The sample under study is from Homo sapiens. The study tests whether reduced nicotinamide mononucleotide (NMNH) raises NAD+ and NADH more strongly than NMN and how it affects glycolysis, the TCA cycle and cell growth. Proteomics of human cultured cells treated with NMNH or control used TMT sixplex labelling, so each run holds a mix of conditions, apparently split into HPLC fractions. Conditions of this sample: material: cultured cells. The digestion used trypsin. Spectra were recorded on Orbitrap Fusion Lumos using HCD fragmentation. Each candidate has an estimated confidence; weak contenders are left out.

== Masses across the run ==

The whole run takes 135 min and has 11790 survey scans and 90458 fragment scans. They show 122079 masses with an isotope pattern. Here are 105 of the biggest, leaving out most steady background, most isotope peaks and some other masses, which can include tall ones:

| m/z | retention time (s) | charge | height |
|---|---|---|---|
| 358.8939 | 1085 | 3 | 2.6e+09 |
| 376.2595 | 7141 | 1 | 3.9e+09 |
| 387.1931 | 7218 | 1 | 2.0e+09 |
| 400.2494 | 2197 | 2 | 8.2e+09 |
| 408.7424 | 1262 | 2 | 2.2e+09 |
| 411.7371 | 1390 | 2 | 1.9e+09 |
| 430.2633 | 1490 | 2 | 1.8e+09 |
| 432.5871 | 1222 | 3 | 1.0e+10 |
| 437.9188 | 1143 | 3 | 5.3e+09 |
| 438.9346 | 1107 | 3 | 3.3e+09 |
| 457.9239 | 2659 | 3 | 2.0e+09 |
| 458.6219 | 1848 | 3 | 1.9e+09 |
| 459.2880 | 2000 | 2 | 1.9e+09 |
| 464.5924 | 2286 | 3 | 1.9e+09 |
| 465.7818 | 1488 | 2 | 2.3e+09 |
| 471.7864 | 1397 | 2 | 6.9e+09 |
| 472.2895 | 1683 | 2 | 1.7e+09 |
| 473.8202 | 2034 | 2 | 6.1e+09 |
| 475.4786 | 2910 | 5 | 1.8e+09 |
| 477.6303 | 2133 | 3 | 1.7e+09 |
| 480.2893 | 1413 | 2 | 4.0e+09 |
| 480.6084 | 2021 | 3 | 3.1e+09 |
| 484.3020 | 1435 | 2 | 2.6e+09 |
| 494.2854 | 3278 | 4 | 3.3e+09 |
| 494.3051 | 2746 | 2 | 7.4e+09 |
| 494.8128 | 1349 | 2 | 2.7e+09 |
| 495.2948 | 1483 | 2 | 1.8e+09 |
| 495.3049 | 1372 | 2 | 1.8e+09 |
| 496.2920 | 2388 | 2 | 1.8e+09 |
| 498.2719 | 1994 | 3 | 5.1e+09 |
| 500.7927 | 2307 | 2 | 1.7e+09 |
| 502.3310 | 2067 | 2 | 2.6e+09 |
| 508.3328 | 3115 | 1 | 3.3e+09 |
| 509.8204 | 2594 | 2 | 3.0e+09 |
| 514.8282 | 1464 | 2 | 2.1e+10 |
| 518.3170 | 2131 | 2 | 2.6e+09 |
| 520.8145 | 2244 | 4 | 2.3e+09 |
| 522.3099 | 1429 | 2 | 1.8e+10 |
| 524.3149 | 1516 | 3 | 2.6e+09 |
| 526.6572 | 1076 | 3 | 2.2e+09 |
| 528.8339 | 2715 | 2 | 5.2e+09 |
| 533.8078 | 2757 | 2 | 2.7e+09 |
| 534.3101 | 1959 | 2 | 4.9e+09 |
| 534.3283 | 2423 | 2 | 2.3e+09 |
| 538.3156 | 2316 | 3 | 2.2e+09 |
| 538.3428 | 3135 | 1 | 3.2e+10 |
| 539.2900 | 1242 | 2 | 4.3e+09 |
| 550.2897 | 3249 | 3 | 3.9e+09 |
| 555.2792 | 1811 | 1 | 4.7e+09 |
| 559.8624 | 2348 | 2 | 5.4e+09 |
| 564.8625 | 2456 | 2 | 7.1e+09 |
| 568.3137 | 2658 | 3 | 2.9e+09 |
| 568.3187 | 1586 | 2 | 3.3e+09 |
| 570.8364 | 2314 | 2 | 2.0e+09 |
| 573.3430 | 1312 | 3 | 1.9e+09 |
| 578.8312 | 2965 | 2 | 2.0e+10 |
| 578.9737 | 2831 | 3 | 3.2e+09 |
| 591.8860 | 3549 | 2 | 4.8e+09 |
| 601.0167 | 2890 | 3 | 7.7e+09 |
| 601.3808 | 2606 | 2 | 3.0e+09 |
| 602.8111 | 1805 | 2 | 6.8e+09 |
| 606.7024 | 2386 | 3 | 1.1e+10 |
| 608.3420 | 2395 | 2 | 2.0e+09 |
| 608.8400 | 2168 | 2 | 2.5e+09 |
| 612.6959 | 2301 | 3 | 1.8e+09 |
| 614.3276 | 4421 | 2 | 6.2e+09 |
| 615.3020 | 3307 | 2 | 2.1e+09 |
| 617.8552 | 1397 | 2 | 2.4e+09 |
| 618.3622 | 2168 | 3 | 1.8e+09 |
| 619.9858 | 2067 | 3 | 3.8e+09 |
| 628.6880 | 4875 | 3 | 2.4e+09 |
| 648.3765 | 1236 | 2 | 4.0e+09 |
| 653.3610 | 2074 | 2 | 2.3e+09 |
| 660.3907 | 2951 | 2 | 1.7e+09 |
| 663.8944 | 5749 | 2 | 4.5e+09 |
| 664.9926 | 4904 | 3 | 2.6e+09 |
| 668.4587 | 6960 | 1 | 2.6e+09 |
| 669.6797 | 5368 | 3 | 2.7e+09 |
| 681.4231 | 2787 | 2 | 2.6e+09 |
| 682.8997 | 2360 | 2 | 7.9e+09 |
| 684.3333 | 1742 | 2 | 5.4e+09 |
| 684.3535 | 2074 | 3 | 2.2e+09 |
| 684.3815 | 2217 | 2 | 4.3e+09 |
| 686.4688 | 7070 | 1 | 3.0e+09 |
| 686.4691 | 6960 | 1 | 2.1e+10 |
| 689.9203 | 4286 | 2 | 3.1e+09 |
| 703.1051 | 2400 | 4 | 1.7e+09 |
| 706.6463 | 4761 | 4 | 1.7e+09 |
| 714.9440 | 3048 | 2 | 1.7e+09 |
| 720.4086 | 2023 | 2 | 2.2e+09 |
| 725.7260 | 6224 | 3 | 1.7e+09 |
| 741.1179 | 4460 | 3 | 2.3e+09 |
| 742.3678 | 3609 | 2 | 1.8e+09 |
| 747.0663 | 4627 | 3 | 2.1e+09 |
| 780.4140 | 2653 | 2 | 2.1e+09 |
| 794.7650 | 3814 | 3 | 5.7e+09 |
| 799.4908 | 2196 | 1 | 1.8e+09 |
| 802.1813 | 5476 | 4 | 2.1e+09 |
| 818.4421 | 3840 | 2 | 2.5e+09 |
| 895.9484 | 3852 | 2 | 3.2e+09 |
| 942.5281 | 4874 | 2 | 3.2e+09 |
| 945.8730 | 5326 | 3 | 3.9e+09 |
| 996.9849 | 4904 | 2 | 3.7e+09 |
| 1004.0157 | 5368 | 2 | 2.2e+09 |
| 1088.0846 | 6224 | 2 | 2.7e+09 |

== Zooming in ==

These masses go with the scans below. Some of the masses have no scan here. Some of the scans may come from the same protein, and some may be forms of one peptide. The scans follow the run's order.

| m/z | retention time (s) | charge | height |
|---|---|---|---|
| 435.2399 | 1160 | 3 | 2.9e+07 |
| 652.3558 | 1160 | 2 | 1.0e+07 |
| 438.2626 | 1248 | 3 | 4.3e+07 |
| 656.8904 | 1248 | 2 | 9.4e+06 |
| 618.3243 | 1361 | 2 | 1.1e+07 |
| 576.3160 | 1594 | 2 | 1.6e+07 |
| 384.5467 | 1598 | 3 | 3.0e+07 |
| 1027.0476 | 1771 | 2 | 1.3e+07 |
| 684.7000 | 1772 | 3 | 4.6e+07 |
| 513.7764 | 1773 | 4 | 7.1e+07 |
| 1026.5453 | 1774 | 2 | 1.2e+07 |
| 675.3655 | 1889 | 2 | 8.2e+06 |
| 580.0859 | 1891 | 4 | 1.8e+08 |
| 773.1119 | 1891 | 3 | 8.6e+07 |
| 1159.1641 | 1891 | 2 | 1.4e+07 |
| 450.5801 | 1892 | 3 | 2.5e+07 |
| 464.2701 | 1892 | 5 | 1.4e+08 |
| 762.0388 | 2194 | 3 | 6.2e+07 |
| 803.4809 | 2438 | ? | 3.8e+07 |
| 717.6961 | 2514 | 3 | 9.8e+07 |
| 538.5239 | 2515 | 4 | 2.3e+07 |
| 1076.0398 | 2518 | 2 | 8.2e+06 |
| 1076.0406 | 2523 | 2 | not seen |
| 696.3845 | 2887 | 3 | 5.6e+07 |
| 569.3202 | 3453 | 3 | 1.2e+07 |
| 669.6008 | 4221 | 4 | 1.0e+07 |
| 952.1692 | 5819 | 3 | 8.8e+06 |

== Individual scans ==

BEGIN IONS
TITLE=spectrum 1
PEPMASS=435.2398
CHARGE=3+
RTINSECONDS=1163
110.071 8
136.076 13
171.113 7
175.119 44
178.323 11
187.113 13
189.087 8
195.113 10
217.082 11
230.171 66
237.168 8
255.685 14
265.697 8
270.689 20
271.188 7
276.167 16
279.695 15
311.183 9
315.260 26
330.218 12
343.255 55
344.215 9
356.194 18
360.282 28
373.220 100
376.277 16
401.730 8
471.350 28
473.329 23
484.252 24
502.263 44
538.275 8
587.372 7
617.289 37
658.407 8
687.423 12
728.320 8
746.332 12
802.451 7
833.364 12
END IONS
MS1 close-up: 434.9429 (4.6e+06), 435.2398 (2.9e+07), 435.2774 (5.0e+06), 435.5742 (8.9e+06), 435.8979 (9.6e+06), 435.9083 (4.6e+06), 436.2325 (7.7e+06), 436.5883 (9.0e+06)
Assignments:
175.12 y(1) +R
276.17 y(2) +T
373.22 y(3) +P
187.11 y(3)^2+
502.26 y(4) +E
617.29 y(5) +D
746.33 y(6) +E
833.36 y(7) +S
471.35 b(2) +LK[TMT6plex]
279.70 b(3)^2+ +S
687.42 b(4) +E
344.22 b(4)^2+
802.45 b(5) +D
401.73 b(5)^2+
356.19 y(3)-17
484.25 y(4)-18
728.32 y(6)-18
270.69 b(3)-18^2+
189.09 internal-SE-28
217.08 internal-SE
230.17 tag ion
Rank 1: LK[TMT6plex]SEDEPTR, 99%
Source protein: Transportin-1 (TNPO1, Q92973) (or a close relative)

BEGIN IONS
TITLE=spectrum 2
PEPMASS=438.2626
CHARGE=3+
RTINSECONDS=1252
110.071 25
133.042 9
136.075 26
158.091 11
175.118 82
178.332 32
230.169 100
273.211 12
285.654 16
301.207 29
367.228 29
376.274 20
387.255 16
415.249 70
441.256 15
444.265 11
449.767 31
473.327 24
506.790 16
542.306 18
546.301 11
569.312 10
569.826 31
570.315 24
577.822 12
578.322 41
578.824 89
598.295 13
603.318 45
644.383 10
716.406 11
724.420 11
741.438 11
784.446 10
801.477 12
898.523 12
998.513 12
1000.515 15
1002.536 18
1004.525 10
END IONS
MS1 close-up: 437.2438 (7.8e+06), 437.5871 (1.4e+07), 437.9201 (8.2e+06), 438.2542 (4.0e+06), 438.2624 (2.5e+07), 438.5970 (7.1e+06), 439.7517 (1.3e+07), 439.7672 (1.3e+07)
Assignments:
175.12 y(1) +R
801.48 y(5)
898.52 y(6) +P
449.77 y(6)^2+
506.79 y(7)^2+ +N
301.21 b(1) +[TMT6plex]-A
415.25 b(2) +N
569.83 b(7)^2+
158.09 y(1)-17
784.45 y(5)-17
441.26 y(6)-17^2+
273.21 a(1)
387.26 a(2)
724.42 internal-PPGK[TMT6plex]D
230.17 tag ion
Rank 1: [TMT6plex]-ANPPGK[TMT6plex]DR, 95%
Source protein: Spectrin beta chain, non-erythrocytic 2 (SPTBN2, O15020)

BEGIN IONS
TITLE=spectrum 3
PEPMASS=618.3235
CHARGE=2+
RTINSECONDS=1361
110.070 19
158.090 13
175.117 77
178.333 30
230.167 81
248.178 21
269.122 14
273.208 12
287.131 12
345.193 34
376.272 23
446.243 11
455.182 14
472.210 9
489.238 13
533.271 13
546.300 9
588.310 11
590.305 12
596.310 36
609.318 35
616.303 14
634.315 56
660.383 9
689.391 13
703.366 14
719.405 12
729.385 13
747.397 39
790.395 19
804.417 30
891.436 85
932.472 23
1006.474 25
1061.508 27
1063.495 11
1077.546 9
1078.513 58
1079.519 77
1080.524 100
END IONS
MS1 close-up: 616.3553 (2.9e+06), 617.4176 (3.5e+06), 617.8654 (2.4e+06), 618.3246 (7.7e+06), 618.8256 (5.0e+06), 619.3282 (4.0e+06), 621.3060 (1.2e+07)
Assignments:
175.12 y(1) +R
489.24 y(4) +GQE
703.37 y(6) +TI
790.40 y(7) +S
891.44 y(8) +T
345.19 b(1) +[TMT6plex]-D
446.24 b(2) +T
533.27 b(3) +S
634.32 b(4) +T
747.40 b(5) +I
804.42 b(6) +G
932.47 b(7) +Q
1061.51 b(8) +E
158.09 y(1)-17
287.13 y(2)-17
472.21 y(4)-17
616.30 b(4)-18
729.39 b(5)-18
719.41 a(5)
609.32 parent-18^2+
230.17 tag ion
Rank 1: [TMT6plex]-DTSTIGQER, 99%
Source protein: Spectrin beta chain, non-erythrocytic 2 (SPTBN2, O15020)

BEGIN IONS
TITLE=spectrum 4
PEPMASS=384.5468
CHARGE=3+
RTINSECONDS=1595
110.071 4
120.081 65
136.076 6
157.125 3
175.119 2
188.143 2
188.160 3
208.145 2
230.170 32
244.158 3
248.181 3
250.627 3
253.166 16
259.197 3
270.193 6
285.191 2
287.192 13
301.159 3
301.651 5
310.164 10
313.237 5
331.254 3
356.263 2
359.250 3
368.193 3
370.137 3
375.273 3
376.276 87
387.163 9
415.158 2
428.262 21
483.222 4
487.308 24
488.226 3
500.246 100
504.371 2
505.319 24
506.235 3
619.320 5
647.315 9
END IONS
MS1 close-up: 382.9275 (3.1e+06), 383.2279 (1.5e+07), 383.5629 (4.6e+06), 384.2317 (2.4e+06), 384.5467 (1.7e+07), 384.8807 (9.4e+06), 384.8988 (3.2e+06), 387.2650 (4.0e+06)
Assignments:
376.28 y(1) +K[TMT6plex]
505.32 y(2) +E
253.17 y(2)^2+
270.19 b(2) +LR
500.25 b(4) +DD
250.63 b(4)^2+
647.32 b(5) +F
359.25 y(1)-17
487.31 y(2)-18
244.16 y(2)-18^2+
368.19 b(3)-17
483.22 b(4)-17
619.32 a(5)
387.16 internal-RDD
120.08 immonium F
230.17 tag ion
Rank 1: LRDDFEK[TMT6plex], 90%
Source protein: Thyroid hormone receptor-associated protein 3 (THRAP3, Q9Y2W1)

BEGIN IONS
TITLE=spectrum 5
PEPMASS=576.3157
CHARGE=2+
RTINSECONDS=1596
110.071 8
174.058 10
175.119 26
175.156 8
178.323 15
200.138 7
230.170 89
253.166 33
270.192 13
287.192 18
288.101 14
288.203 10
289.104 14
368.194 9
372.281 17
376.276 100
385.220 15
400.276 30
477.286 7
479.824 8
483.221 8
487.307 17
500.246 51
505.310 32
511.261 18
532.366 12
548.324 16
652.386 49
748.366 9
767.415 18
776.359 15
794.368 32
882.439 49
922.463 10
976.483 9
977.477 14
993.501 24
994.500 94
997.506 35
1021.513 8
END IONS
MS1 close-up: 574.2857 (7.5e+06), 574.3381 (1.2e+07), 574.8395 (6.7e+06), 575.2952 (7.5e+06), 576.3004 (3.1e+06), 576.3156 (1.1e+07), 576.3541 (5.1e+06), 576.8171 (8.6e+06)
The same neutral mass as scan 4, at another charge and at about the same time. Recurring here: that scan's b(2), b(4) and y(1).
Assignments:
376.28 y(1) +K[TMT6plex]
652.39 y(3) +FE
767.42 y(4) +D
882.44 y(5) +D
270.19 b(2) +LR
385.22 b(3) +D
500.25 b(4) +D
776.36 b(6) +FE
487.31 y(2)-18
1021.51 y(6)-17
511.26 y(6)-17^2+
253.17 b(2)-17
368.19 b(3)-17
483.22 b(4)-17
748.37 a(6)
230.17 tag ion
Rank 1: LRDDFEK[TMT6plex], 98%
Source protein: Thyroid hormone receptor-associated protein 3 (THRAP3, Q9Y2W1)

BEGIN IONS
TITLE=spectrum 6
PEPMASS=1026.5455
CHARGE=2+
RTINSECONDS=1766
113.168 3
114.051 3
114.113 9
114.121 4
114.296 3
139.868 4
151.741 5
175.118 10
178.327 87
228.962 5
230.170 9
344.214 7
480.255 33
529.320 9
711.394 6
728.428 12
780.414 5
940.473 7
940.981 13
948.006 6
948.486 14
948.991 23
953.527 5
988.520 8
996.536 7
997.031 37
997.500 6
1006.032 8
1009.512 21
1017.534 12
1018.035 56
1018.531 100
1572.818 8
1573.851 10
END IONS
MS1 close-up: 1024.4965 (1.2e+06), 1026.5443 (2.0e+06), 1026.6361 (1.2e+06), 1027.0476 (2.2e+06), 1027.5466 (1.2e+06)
Assignments:
175.12 y(1) +R
480.26 y(4) +SAF
344.21 b(1) +[TMT6plex]-N
728.43 b(4) +IRD
1572.82 b(9)
711.39 b(4)-17
1017.53 parent-18^2+
1018.04 parent-17^2+
230.17 tag ion
1018.53 parent-17^2+ isotope
Rank 1: [TMT6plex]-NIRDNEEK[TMT6plex]DSAFR, 90%
Source protein: Transportin-1 (TNPO1, Q92973) (or a close relative)

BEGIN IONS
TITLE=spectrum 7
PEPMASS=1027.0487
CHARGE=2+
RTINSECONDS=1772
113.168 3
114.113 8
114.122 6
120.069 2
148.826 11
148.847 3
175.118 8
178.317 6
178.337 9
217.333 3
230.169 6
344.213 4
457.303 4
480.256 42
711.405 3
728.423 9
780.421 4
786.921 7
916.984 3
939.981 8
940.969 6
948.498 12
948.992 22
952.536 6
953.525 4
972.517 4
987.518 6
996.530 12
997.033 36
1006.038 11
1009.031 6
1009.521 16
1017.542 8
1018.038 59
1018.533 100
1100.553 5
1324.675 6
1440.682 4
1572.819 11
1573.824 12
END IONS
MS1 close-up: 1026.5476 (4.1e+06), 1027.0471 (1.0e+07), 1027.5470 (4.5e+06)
Assignments:
175.12 y(1) +R
480.26 y(4) +SAF
952.54 y(6) +K[TMT6plex]D
1324.68 y(9) +NEE
344.21 b(1) +[TMT6plex]-N
728.42 b(4) +IRD
1100.55 b(7) +NEE
1572.82 b(9) +K[TMT6plex]D
786.92 b(9)^2+
711.41 b(4)-17
1017.54 parent-18^2+
1018.04 parent-17^2+
230.17 tag ion
1018.53 parent-17^2+ isotope
1573.82 b(9) isotope
Rank 1: [TMT6plex]-NIRDNEEK[TMT6plex]DSAFR picked at isotope +1, 99%
Source protein: Transportin-1 (TNPO1, Q92973) (or a close relative)

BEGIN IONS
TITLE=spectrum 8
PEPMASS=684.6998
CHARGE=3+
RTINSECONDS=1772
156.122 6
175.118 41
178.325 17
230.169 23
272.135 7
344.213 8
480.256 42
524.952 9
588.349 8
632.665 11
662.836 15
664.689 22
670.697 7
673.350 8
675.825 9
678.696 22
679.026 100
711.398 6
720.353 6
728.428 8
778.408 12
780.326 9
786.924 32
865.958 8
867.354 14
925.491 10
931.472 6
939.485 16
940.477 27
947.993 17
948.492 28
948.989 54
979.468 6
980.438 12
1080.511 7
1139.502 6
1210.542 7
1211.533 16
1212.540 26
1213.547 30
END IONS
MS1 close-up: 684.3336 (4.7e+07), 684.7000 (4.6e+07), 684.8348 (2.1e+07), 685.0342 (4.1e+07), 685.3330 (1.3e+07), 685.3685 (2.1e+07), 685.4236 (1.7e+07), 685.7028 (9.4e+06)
The same neutral mass as scan 6, in a different charge state and at about the same time. Recurring here: scan 6's b(1), b(4), y(1) and y(4).
Assignments:
175.12 y(1) +R
480.26 y(4) +SAF
662.84 y(9)^2+
720.35 y(10)^2+ +D
344.21 b(1) +[TMT6plex]-N
728.43 b(4) +IRD
786.92 b(9)^2+
865.96 b(11)^2+ +SA
939.49 b(12)^2+ +F
711.40 b(4)-17
778.41 b(9)-17^2+
678.70 parent-18^3+
679.03 parent-17^3+
272.14 internal-RD
230.17 tag ion
Rank 1: [TMT6plex]-NIRDNEEK[TMT6plex]DSAFR, 99%
Source protein: Transportin-1 (TNPO1, Q92973) (or a close relative)
Likely interfering peptide: [TMT6plex]-C[Carbamidomethyl]C[Carbamidomethyl]TESLVNR (2+, m/z 684.33): y(5) 588.35, b(4) 780.33, b(5) 867.35, b(6) 980.44

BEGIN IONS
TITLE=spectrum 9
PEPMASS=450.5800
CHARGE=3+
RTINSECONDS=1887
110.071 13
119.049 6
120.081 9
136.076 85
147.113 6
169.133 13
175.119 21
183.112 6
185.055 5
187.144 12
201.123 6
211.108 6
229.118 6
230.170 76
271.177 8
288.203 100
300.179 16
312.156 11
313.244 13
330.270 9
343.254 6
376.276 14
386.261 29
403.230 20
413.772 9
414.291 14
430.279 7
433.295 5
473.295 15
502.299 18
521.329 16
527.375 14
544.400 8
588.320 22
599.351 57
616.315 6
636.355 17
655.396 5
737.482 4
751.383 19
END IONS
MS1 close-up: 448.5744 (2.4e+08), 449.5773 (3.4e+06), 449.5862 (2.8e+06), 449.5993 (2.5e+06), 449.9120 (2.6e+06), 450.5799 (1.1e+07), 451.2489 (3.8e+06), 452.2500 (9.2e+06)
Assignments:
175.12 y(1) +R
288.20 y(2) +L
403.23 y(3) +D
502.30 y(4) +V
599.35 y(5) +P
300.18 y(5)^2+
521.33 b(2) +YK[TMT6plex]
636.36 b(3) +D
751.38 b(4) +D
271.18 y(2)-17
201.12 internal-DL-28
229.12 internal-DL
312.16 internal-DPV
473.30 internal-K[TMT6plex]D
588.32 internal-K[TMT6plex]DD
136.08 immonium Y
230.17 tag ion
Rank 1: YK[TMT6plex]DDPVDLR, 99%
Source protein: Thyroid hormone receptor-associated protein 3 (THRAP3, Q9Y2W1)

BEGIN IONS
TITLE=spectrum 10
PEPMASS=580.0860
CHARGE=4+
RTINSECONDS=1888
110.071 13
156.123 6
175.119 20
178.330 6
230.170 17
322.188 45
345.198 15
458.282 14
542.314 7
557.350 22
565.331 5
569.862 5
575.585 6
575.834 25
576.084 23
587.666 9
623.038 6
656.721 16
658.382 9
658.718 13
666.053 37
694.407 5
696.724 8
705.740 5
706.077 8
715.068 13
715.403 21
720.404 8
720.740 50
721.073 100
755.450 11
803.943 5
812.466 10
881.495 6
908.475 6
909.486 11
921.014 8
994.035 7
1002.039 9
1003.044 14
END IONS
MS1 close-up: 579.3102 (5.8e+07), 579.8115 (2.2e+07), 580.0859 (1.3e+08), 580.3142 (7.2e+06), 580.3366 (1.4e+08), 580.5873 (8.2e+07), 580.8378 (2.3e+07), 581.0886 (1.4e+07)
Assignments:
175.12 y(1) +R
322.19 y(2) +F
812.47 y(9)^2+
587.67 y(10)^3+ +H
658.38 y(12)^3+ +LV
345.20 b(1) +[TMT6plex]-D
458.28 b(2) +L
557.35 b(3) +V
694.41 b(4) +H
623.04 b(10)^3+
666.05 b(11)^3+ +E
575.59 parent-18^4+
575.83 parent-17^4+
110.07 immonium H
230.17 tag ion
576.08 parent-17^4+ isotope
658.72 y(12)^3+ isotope
Rank 1: [TMT6plex]-DLVHSNK[TMT6plex]K[TMT6plex]EQEFR, 99%
Source protein: Thyroid hormone receptor-associated protein 3 (THRAP3, Q9Y2W1)

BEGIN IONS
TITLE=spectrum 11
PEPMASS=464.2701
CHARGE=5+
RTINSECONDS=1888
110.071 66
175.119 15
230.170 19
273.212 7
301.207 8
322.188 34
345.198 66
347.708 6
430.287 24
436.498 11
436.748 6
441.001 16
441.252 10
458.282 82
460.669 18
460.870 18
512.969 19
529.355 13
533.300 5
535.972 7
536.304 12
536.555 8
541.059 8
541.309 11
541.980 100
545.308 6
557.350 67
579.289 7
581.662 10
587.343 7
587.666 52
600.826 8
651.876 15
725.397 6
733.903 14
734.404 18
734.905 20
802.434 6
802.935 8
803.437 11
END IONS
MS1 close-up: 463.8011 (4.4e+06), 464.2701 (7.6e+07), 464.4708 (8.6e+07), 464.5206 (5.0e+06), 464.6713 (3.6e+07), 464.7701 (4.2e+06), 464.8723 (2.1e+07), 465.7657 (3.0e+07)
Same neutral mass as scan 10, at another charge and at about the same time. The peaks in common include that scan's b(1), b(2), b(3), y(1), y(2) and y(10)^3+.
Assignments:
175.12 y(1) +R
322.19 y(2) +F
579.29 y(4) +QE
533.30 y(6)^2+ +K[TMT6plex]E
512.97 y(8)^3+ +NK[TMT6plex]
541.98 y(9)^3+ +S
587.67 y(10)^3+ +H
345.20 b(1) +[TMT6plex]-D
458.28 b(2) +L
557.35 b(3) +V
347.71 b(4)^2+ +H
430.29 a(2)
529.36 a(3)
460.67 parent-18^5+
460.87 parent-17^5+
110.07 immonium H
230.17 tag ion
Rank 1: [TMT6plex]-DLVHSNK[TMT6plex]K[TMT6plex]EQEFR, 99%
Source protein: Thyroid hormone receptor-associated protein 3 (THRAP3, Q9Y2W1)

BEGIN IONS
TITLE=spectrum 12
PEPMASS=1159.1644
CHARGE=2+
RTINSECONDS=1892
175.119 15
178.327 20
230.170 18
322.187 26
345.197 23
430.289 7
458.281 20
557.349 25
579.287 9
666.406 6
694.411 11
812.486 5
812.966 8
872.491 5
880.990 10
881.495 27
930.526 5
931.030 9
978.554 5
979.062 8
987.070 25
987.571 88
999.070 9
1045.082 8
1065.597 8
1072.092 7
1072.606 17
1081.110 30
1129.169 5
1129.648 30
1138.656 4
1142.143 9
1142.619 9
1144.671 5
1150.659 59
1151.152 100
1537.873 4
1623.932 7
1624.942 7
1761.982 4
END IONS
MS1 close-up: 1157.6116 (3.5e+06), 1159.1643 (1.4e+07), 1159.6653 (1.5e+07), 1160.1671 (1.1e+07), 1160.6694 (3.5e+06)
The same neutral mass as scan 11, in a different charge state and at about the same time. Shared peaks include that scan's b(1), b(2), b(3), y(1), y(2) and y(4).
Assignments:
175.12 y(1) +R
322.19 y(2) +F
579.29 y(4) +QE
1065.60 y(6) +K[TMT6plex]E
1623.93 y(9) +SNK[TMT6plex]
880.99 y(10)^2+ +H
930.53 y(11)^2+ +V
987.07 y(12)^2+ +L
345.20 b(1) +[TMT6plex]-D
458.28 b(2) +L
557.35 b(3) +V
694.41 b(4) +H
1072.09 b(12)^2+
872.49 y(10)-17^2+
978.55 y(12)-17^2+
430.29 a(2)
1150.66 parent-17^2+
230.17 tag ion
931.03 y(11)^2+ isotope
979.06 y(12)-17^2+ isotope
1151.15 parent-17^2+ isotope
1624.94 y(9) isotope
Rank 1: [TMT6plex]-DLVHSNK[TMT6plex]K[TMT6plex]EQEFR, 99%
Source protein: Thyroid hormone receptor-associated protein 3 (THRAP3, Q9Y2W1)

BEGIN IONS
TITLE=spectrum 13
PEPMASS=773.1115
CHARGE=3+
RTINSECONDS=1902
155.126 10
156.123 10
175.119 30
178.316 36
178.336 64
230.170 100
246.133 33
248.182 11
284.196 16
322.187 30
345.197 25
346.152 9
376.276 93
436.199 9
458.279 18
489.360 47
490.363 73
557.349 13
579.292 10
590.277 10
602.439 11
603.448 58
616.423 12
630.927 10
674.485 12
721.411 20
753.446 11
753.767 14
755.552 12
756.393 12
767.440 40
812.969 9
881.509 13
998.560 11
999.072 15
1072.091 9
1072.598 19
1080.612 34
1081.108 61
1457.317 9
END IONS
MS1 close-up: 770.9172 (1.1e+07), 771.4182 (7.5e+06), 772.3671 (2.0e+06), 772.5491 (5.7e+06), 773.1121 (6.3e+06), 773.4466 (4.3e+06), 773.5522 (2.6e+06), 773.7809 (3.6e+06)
Same neutral mass as scan 11, at another charge and at about the same time. The peaks in common include that scan's b(1), b(2), b(3), y(1), y(2) and y(4).
Assignments:
175.12 y(1) +R
322.19 y(2) +F
579.29 y(4) +QE
345.20 b(1) +[TMT6plex]-D
458.28 b(2) +L
557.35 b(3) +V
346.15 y(5)-17^2+
767.44 parent-17^3+
230.17 tag ion
Rank 1: [TMT6plex]-DLVHSNK[TMT6plex]K[TMT6plex]EQEFR, 99%
Source protein: Thyroid hormone receptor-associated protein 3 (THRAP3, Q9Y2W1)

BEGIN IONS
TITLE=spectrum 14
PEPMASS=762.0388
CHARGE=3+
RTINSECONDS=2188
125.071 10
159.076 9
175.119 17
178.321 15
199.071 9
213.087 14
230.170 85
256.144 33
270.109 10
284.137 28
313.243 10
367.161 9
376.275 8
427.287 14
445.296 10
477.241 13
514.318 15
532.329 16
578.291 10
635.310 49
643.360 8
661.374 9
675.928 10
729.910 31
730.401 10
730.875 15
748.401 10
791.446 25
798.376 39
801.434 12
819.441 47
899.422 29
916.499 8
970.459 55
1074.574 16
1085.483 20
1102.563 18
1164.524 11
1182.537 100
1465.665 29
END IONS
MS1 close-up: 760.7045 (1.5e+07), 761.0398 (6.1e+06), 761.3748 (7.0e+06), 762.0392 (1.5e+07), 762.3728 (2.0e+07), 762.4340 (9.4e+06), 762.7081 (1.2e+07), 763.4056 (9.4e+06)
Assignments:
175.12 y(1) +R
477.24 y(5)
578.29 y(6) +T
635.31 y(7) +G
798.38 y(8) +Y
899.42 y(9) +T
970.46 y(10) +A
1085.48 y(11) +D
1182.54 y(12) +P
1465.67 y(14) +PW
159.08 b(2) +AS
819.44 b(6)
916.50 b(7) +P
1102.56 b(8) +W
1164.52 y(12)-18
270.11 b(3)-18
801.43 b(6)-18
791.45 a(6)
1074.57 a(8)
213.09 internal-PD
256.14 internal-PW-28
284.14 internal-PW
427.29 internal-SK[TMT6plex]-18
445.30 internal-SK[TMT6plex]
514.32 internal-SSK[TMT6plex]-18
532.33 internal-SSK[TMT6plex]
661.37 internal-ESSK[TMT6plex]
230.17 tag ion
Rank 1: ASESSK[TMT6plex]PWPDATYGTGSASR, 99%
Source protein: Thyroid hormone receptor-associated protein 3 (THRAP3, Q9Y2W1)

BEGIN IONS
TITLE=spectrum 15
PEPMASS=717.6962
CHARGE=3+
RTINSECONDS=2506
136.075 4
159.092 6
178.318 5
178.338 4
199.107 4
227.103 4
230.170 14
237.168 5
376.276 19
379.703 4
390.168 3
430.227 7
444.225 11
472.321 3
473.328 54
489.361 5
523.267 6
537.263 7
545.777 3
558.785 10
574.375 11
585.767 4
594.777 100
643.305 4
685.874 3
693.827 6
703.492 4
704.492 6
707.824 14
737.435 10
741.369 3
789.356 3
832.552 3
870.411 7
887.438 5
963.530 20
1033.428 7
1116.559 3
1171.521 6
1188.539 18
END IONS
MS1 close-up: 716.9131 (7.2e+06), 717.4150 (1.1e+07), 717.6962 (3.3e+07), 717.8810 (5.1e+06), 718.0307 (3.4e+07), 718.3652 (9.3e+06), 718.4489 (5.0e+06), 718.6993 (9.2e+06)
Assignments:
376.28 y(1) +K[TMT6plex]
473.33 y(2) +P
237.17 y(2)^2+
574.38 y(3) +T
737.44 y(4) +Y
963.53 y(6) +PE
379.70 b(4)^2+
887.44 b(5) +E
444.23 b(5)^2+
537.26 b(6)^2+ +W
1188.54 b(7) +D
594.78 b(7)^2+
643.31 b(8)^2+ +P
707.82 b(9)^2+ +E
789.36 b(10)^2+ +Y
741.37 b(4)-17
870.41 b(5)-17
1171.52 b(7)-17
585.77 b(7)-18^2+
472.32 a(2)
199.11 internal-TP
227.10 internal-PE
390.17 internal-PEY
136.08 immonium Y
159.09 immonium W
230.17 tag ion
Rank 1: [TMT6plex]-NREEEWDPEYTPK[TMT6plex], 99%
Source protein: Thyroid hormone receptor-associated protein 3 (THRAP3, Q9Y2W1)

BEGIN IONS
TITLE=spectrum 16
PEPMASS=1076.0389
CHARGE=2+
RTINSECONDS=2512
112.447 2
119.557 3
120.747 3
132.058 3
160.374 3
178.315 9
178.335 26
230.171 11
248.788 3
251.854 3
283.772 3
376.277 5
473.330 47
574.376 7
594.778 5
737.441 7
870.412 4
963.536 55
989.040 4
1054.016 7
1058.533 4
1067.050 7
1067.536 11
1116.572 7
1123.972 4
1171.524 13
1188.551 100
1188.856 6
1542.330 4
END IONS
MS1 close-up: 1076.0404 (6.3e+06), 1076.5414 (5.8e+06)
Same neutral mass as scan 15, at another charge and at about the same time. The peaks in common include scan 15's b(7), b(7)^2+, y(1), y(2), y(3), y(4) and y(6).
Assignments:
376.28 y(1) +K[TMT6plex]
473.33 y(2) +P
574.38 y(3) +T
737.44 y(4) +Y
963.54 y(6) +PE
1188.55 b(7)
594.78 b(7)^2+
870.41 b(5)-17
1171.52 b(7)-17
1067.54 parent-17^2+
230.17 tag ion
Rank 1: [TMT6plex]-NREEEWDPEYTPK[TMT6plex], 90%
Source protein: Thyroid hormone receptor-associated protein 3 (THRAP3, Q9Y2W1)

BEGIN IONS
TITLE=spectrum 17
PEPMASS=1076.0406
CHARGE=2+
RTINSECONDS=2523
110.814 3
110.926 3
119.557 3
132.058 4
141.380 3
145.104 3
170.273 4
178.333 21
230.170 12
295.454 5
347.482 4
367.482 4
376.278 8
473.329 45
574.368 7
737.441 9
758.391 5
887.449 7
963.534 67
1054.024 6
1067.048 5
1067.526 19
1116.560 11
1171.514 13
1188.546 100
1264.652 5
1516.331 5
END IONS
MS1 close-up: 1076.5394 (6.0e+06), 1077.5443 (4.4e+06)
The same neutral mass as scan 15, in a different charge state and at about the same time. The peaks in common include scan 15's b(5), b(7), y(1), y(2), y(3), y(4) and y(6).
Assignments:
376.28 y(1) +K[TMT6plex]
473.33 y(2) +P
574.37 y(3) +T
737.44 y(4) +Y
963.53 y(6) +PE
1264.65 y(8) +WD
758.39 b(4)
887.45 b(5) +E
1188.55 b(7) +WD
1171.51 b(7)-17
1067.05 parent-18^2+
1067.53 parent-17^2+
230.17 tag ion
Rank 1: [TMT6plex]-NREEEWDPEYTPK[TMT6plex], 99%
Source protein: Thyroid hormone receptor-associated protein 3 (THRAP3, Q9Y2W1)

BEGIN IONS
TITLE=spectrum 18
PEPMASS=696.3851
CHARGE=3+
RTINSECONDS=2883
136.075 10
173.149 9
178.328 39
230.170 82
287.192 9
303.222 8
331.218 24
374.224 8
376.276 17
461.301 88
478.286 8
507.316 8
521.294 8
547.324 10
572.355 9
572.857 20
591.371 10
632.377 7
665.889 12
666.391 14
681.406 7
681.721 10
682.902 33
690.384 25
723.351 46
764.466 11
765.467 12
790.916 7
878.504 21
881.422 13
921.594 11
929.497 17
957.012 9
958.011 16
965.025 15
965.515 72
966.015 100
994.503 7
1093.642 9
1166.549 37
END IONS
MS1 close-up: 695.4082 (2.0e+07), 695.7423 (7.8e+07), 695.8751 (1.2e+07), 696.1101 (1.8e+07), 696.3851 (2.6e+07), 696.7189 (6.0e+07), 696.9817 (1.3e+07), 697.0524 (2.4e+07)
Assignments:
376.28 y(1) +K[TMT6plex]
507.32 y(2) +M
921.59 y(4) +GK[TMT6plex]
461.30 y(4)^2+
1093.64 y(6) +GD
547.32 y(6)^2+
632.38 y(8)^2+ +GL
682.90 y(9)^2+ +T
287.19 b(1) +[TMT6plex]-G
374.22 b(2) +S
521.29 b(3) +F
723.35 b(5) +SD
881.42 b(7) +TG
994.50 b(8) +L
1166.55 b(10) +GD
790.92 b(12)^2+ +GK[TMT6plex]
690.38 parent-18^3+
230.17 tag ion
Rank 1: [TMT6plex]-GSFSDTGLGDGK[TMT6plex]MK[TMT6plex], 99%
Source protein: Thyroid hormone receptor-associated protein 3 (THRAP3, Q9Y2W1)

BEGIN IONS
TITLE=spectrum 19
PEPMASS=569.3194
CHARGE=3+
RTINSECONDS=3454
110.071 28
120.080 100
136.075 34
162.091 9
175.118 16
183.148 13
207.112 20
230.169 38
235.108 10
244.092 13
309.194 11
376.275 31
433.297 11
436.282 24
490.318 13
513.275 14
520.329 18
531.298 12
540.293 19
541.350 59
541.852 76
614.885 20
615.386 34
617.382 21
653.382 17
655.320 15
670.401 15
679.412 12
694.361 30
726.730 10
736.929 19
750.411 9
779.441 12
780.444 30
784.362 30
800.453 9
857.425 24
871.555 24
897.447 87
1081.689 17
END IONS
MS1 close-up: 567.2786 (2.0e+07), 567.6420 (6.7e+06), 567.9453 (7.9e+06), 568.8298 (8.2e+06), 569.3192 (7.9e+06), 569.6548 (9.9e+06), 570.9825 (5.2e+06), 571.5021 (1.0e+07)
Assignments:
175.12 y(1) +R
871.56 y(5)
436.28 y(5)^2+
1081.69 y(7) +PL
541.35 y(7)^2+
614.89 y(8)^2+ +F
235.11 b(2) +FS
670.40 y(9)-17^2+
207.11 a(2)
120.08 immonium F
230.17 tag ion
541.85 y(7)^2+ isotope
Rank 1: FSDQFPLPLK[TMT6plex]ER, 75%; else other, 25%
Source protein: Transportin-1 (TNPO1, Q92973), if the peptide is right

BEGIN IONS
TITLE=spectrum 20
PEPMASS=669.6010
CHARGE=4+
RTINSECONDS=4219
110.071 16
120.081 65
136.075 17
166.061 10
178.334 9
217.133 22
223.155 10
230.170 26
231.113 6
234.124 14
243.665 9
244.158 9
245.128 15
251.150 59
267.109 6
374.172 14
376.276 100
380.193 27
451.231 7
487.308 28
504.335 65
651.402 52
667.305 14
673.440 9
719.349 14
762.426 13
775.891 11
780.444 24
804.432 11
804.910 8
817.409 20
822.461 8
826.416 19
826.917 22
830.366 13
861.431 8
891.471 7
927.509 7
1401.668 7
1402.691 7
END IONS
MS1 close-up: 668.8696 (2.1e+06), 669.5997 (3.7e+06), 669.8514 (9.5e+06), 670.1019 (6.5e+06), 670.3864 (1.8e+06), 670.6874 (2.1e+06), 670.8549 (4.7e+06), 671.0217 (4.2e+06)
Assignments:
376.28 y(1) +K[TMT6plex]
504.34 y(2) +Q
651.40 y(3) +F
780.44 y(4) +E
927.51 y(5) +F
251.15 b(2) +LH
380.19 b(3) +E
451.23 b(4) +A
667.31 b(6) +TD
830.37 b(7) +Y
719.35 b(12)^2+
775.89 b(13)^2+ +L
826.42 b(14)^2+ +T
487.31 y(2)-17
244.16 y(2)-17^2+
817.41 b(14)-18^2+
223.16 a(2)
217.13 internal-PF-28
245.13 internal-PF
267.11 internal-HE
374.17 internal-PFE
110.07 immonium H
120.08 immonium F
136.08 immonium Y
230.17 tag ion
826.92 b(14)^2+ isotope
Rank 1: LHEATDYPWRPALTPFEFQK[TMT6plex], 99%
Source protein: Laminin subunit gamma-1 (LAMC1, P11047)

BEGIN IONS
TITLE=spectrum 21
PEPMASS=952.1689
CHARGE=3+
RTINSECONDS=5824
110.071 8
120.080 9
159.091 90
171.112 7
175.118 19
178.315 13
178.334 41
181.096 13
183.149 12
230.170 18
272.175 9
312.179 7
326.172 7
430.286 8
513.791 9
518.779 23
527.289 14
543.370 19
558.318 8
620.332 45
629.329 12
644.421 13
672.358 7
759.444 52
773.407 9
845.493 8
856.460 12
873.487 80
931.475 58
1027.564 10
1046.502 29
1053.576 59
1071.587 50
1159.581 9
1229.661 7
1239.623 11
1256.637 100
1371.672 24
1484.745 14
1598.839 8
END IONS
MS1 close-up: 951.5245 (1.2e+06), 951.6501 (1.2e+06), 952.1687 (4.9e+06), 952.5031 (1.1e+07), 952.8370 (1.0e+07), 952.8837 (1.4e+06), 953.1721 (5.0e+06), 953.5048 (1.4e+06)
Assignments:
175.12 y(1) +R
312.18 y(2) +H
558.32 y(4) +FV
672.36 y(5) +N
773.41 y(6) +T
931.48 y(8) +GT
1046.50 y(9) +D
1159.58 y(10) +I
1256.64 y(11) +P
1371.67 y(12) +D
1484.75 y(13) +I
430.29 b(2) +[TMT6plex]-SI
543.37 b(3) +L
644.42 b(4) +T
759.44 b(5) +D
873.49 b(6) +N
1071.59 b(8) +PT
1239.62 y(11)-17
856.46 b(6)-17
1053.58 b(8)-18
845.49 a(6)
326.17 internal-IDP
110.07 immonium H
120.08 immonium F
159.09 immonium W
230.17 tag ion
Rank 1: [TMT6plex]-SILTDNPTWIIDPIDGTTNFVHR, 99%
Source protein: Inositol monophosphatase 1 (IMPA1, P29218)

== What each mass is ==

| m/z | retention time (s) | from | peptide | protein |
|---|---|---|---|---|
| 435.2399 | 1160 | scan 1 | LK[TMT6plex]SEDEPTR | TNPO1 (or a close relative) |
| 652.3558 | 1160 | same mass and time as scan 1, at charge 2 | LK[TMT6plex]SEDEPTR | TNPO1 (or a close relative) |
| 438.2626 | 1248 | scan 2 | [TMT6plex]-ANPPGK[TMT6plex]DR | SPTBN2 |
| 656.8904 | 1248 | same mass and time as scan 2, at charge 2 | [TMT6plex]-ANPPGK[TMT6plex]DR | SPTBN2 |
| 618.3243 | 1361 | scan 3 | [TMT6plex]-DTSTIGQER | SPTBN2 |
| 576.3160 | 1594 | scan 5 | LRDDFEK[TMT6plex] | THRAP3 |
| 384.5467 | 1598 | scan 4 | LRDDFEK[TMT6plex] | THRAP3 |
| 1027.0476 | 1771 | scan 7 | [TMT6plex]-NIRDNEEK[TMT6plex]DSAFR picked at isotope +1 | TNPO1 (or a close relative) |
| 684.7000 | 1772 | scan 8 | [TMT6plex]-NIRDNEEK[TMT6plex]DSAFR | TNPO1 (or a close relative) |
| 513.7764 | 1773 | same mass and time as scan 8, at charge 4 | [TMT6plex]-NIRDNEEK[TMT6plex]DSAFR | TNPO1 (or a close relative) |
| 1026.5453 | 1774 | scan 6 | [TMT6plex]-NIRDNEEK[TMT6plex]DSAFR | TNPO1 (or a close relative) |
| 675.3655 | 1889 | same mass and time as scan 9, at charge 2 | YK[TMT6plex]DDPVDLR | THRAP3 |
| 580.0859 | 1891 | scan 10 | [TMT6plex]-DLVHSNK[TMT6plex]K[TMT6plex]EQEFR | THRAP3 |
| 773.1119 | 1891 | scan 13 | [TMT6plex]-DLVHSNK[TMT6plex]K[TMT6plex]EQEFR | THRAP3 |
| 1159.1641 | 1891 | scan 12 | [TMT6plex]-DLVHSNK[TMT6plex]K[TMT6plex]EQEFR | THRAP3 |
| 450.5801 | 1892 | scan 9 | YK[TMT6plex]DDPVDLR | THRAP3 |
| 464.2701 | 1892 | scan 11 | [TMT6plex]-DLVHSNK[TMT6plex]K[TMT6plex]EQEFR | THRAP3 |
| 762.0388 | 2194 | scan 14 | ASESSK[TMT6plex]PWPDATYGTGSASR | THRAP3 |
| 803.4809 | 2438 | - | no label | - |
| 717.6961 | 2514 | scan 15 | [TMT6plex]-NREEEWDPEYTPK[TMT6plex] | THRAP3 |
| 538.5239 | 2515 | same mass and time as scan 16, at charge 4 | [TMT6plex]-NREEEWDPEYTPK[TMT6plex] | THRAP3 |
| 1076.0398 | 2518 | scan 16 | [TMT6plex]-NREEEWDPEYTPK[TMT6plex] | THRAP3 |
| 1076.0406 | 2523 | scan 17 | [TMT6plex]-NREEEWDPEYTPK[TMT6plex] | THRAP3 |
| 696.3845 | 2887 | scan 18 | [TMT6plex]-GSFSDTGLGDGK[TMT6plex]MK[TMT6plex] | THRAP3 |
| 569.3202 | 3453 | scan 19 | FSDQFPLPLK[TMT6plex]ER (uncertain) | TNPO1, if the peptide is right |
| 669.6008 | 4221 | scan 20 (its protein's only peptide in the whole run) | LHEATDYPWRPALTPFEFQK[TMT6plex] | LAMC1 (rests on one peptide) |
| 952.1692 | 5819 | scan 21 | [TMT6plex]-SILTDNPTWIIDPIDGTTNFVHR | IMPA1 |

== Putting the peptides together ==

- Scans 1, 6, 7 and 8: 2 peptides of Transportin-1 (TNPO1, Q92973). These scans cover residues 65-73 and 811-823 of its 898 residues. Each could also come from a close relative. Scan 19 may belong here too.
- Scans 2 and 3: 2 peptides of Spectrin beta chain, non-erythrocytic 2 (SPTBN2, O15020). These scans cover residues 921-928 and 1742-1750 of its 2390 residues.
- Scans 4, 5, 9, 10, 11, 12, 13, 14, 15, 16, 17 and 18: 6 peptides of Thyroid hormone receptor-associated protein 3 (THRAP3, Q9Y2W1). These scans cover residues 216-235, 376-389, 414-420, 596-608, 710-718 and 864-876 of its 955 residues.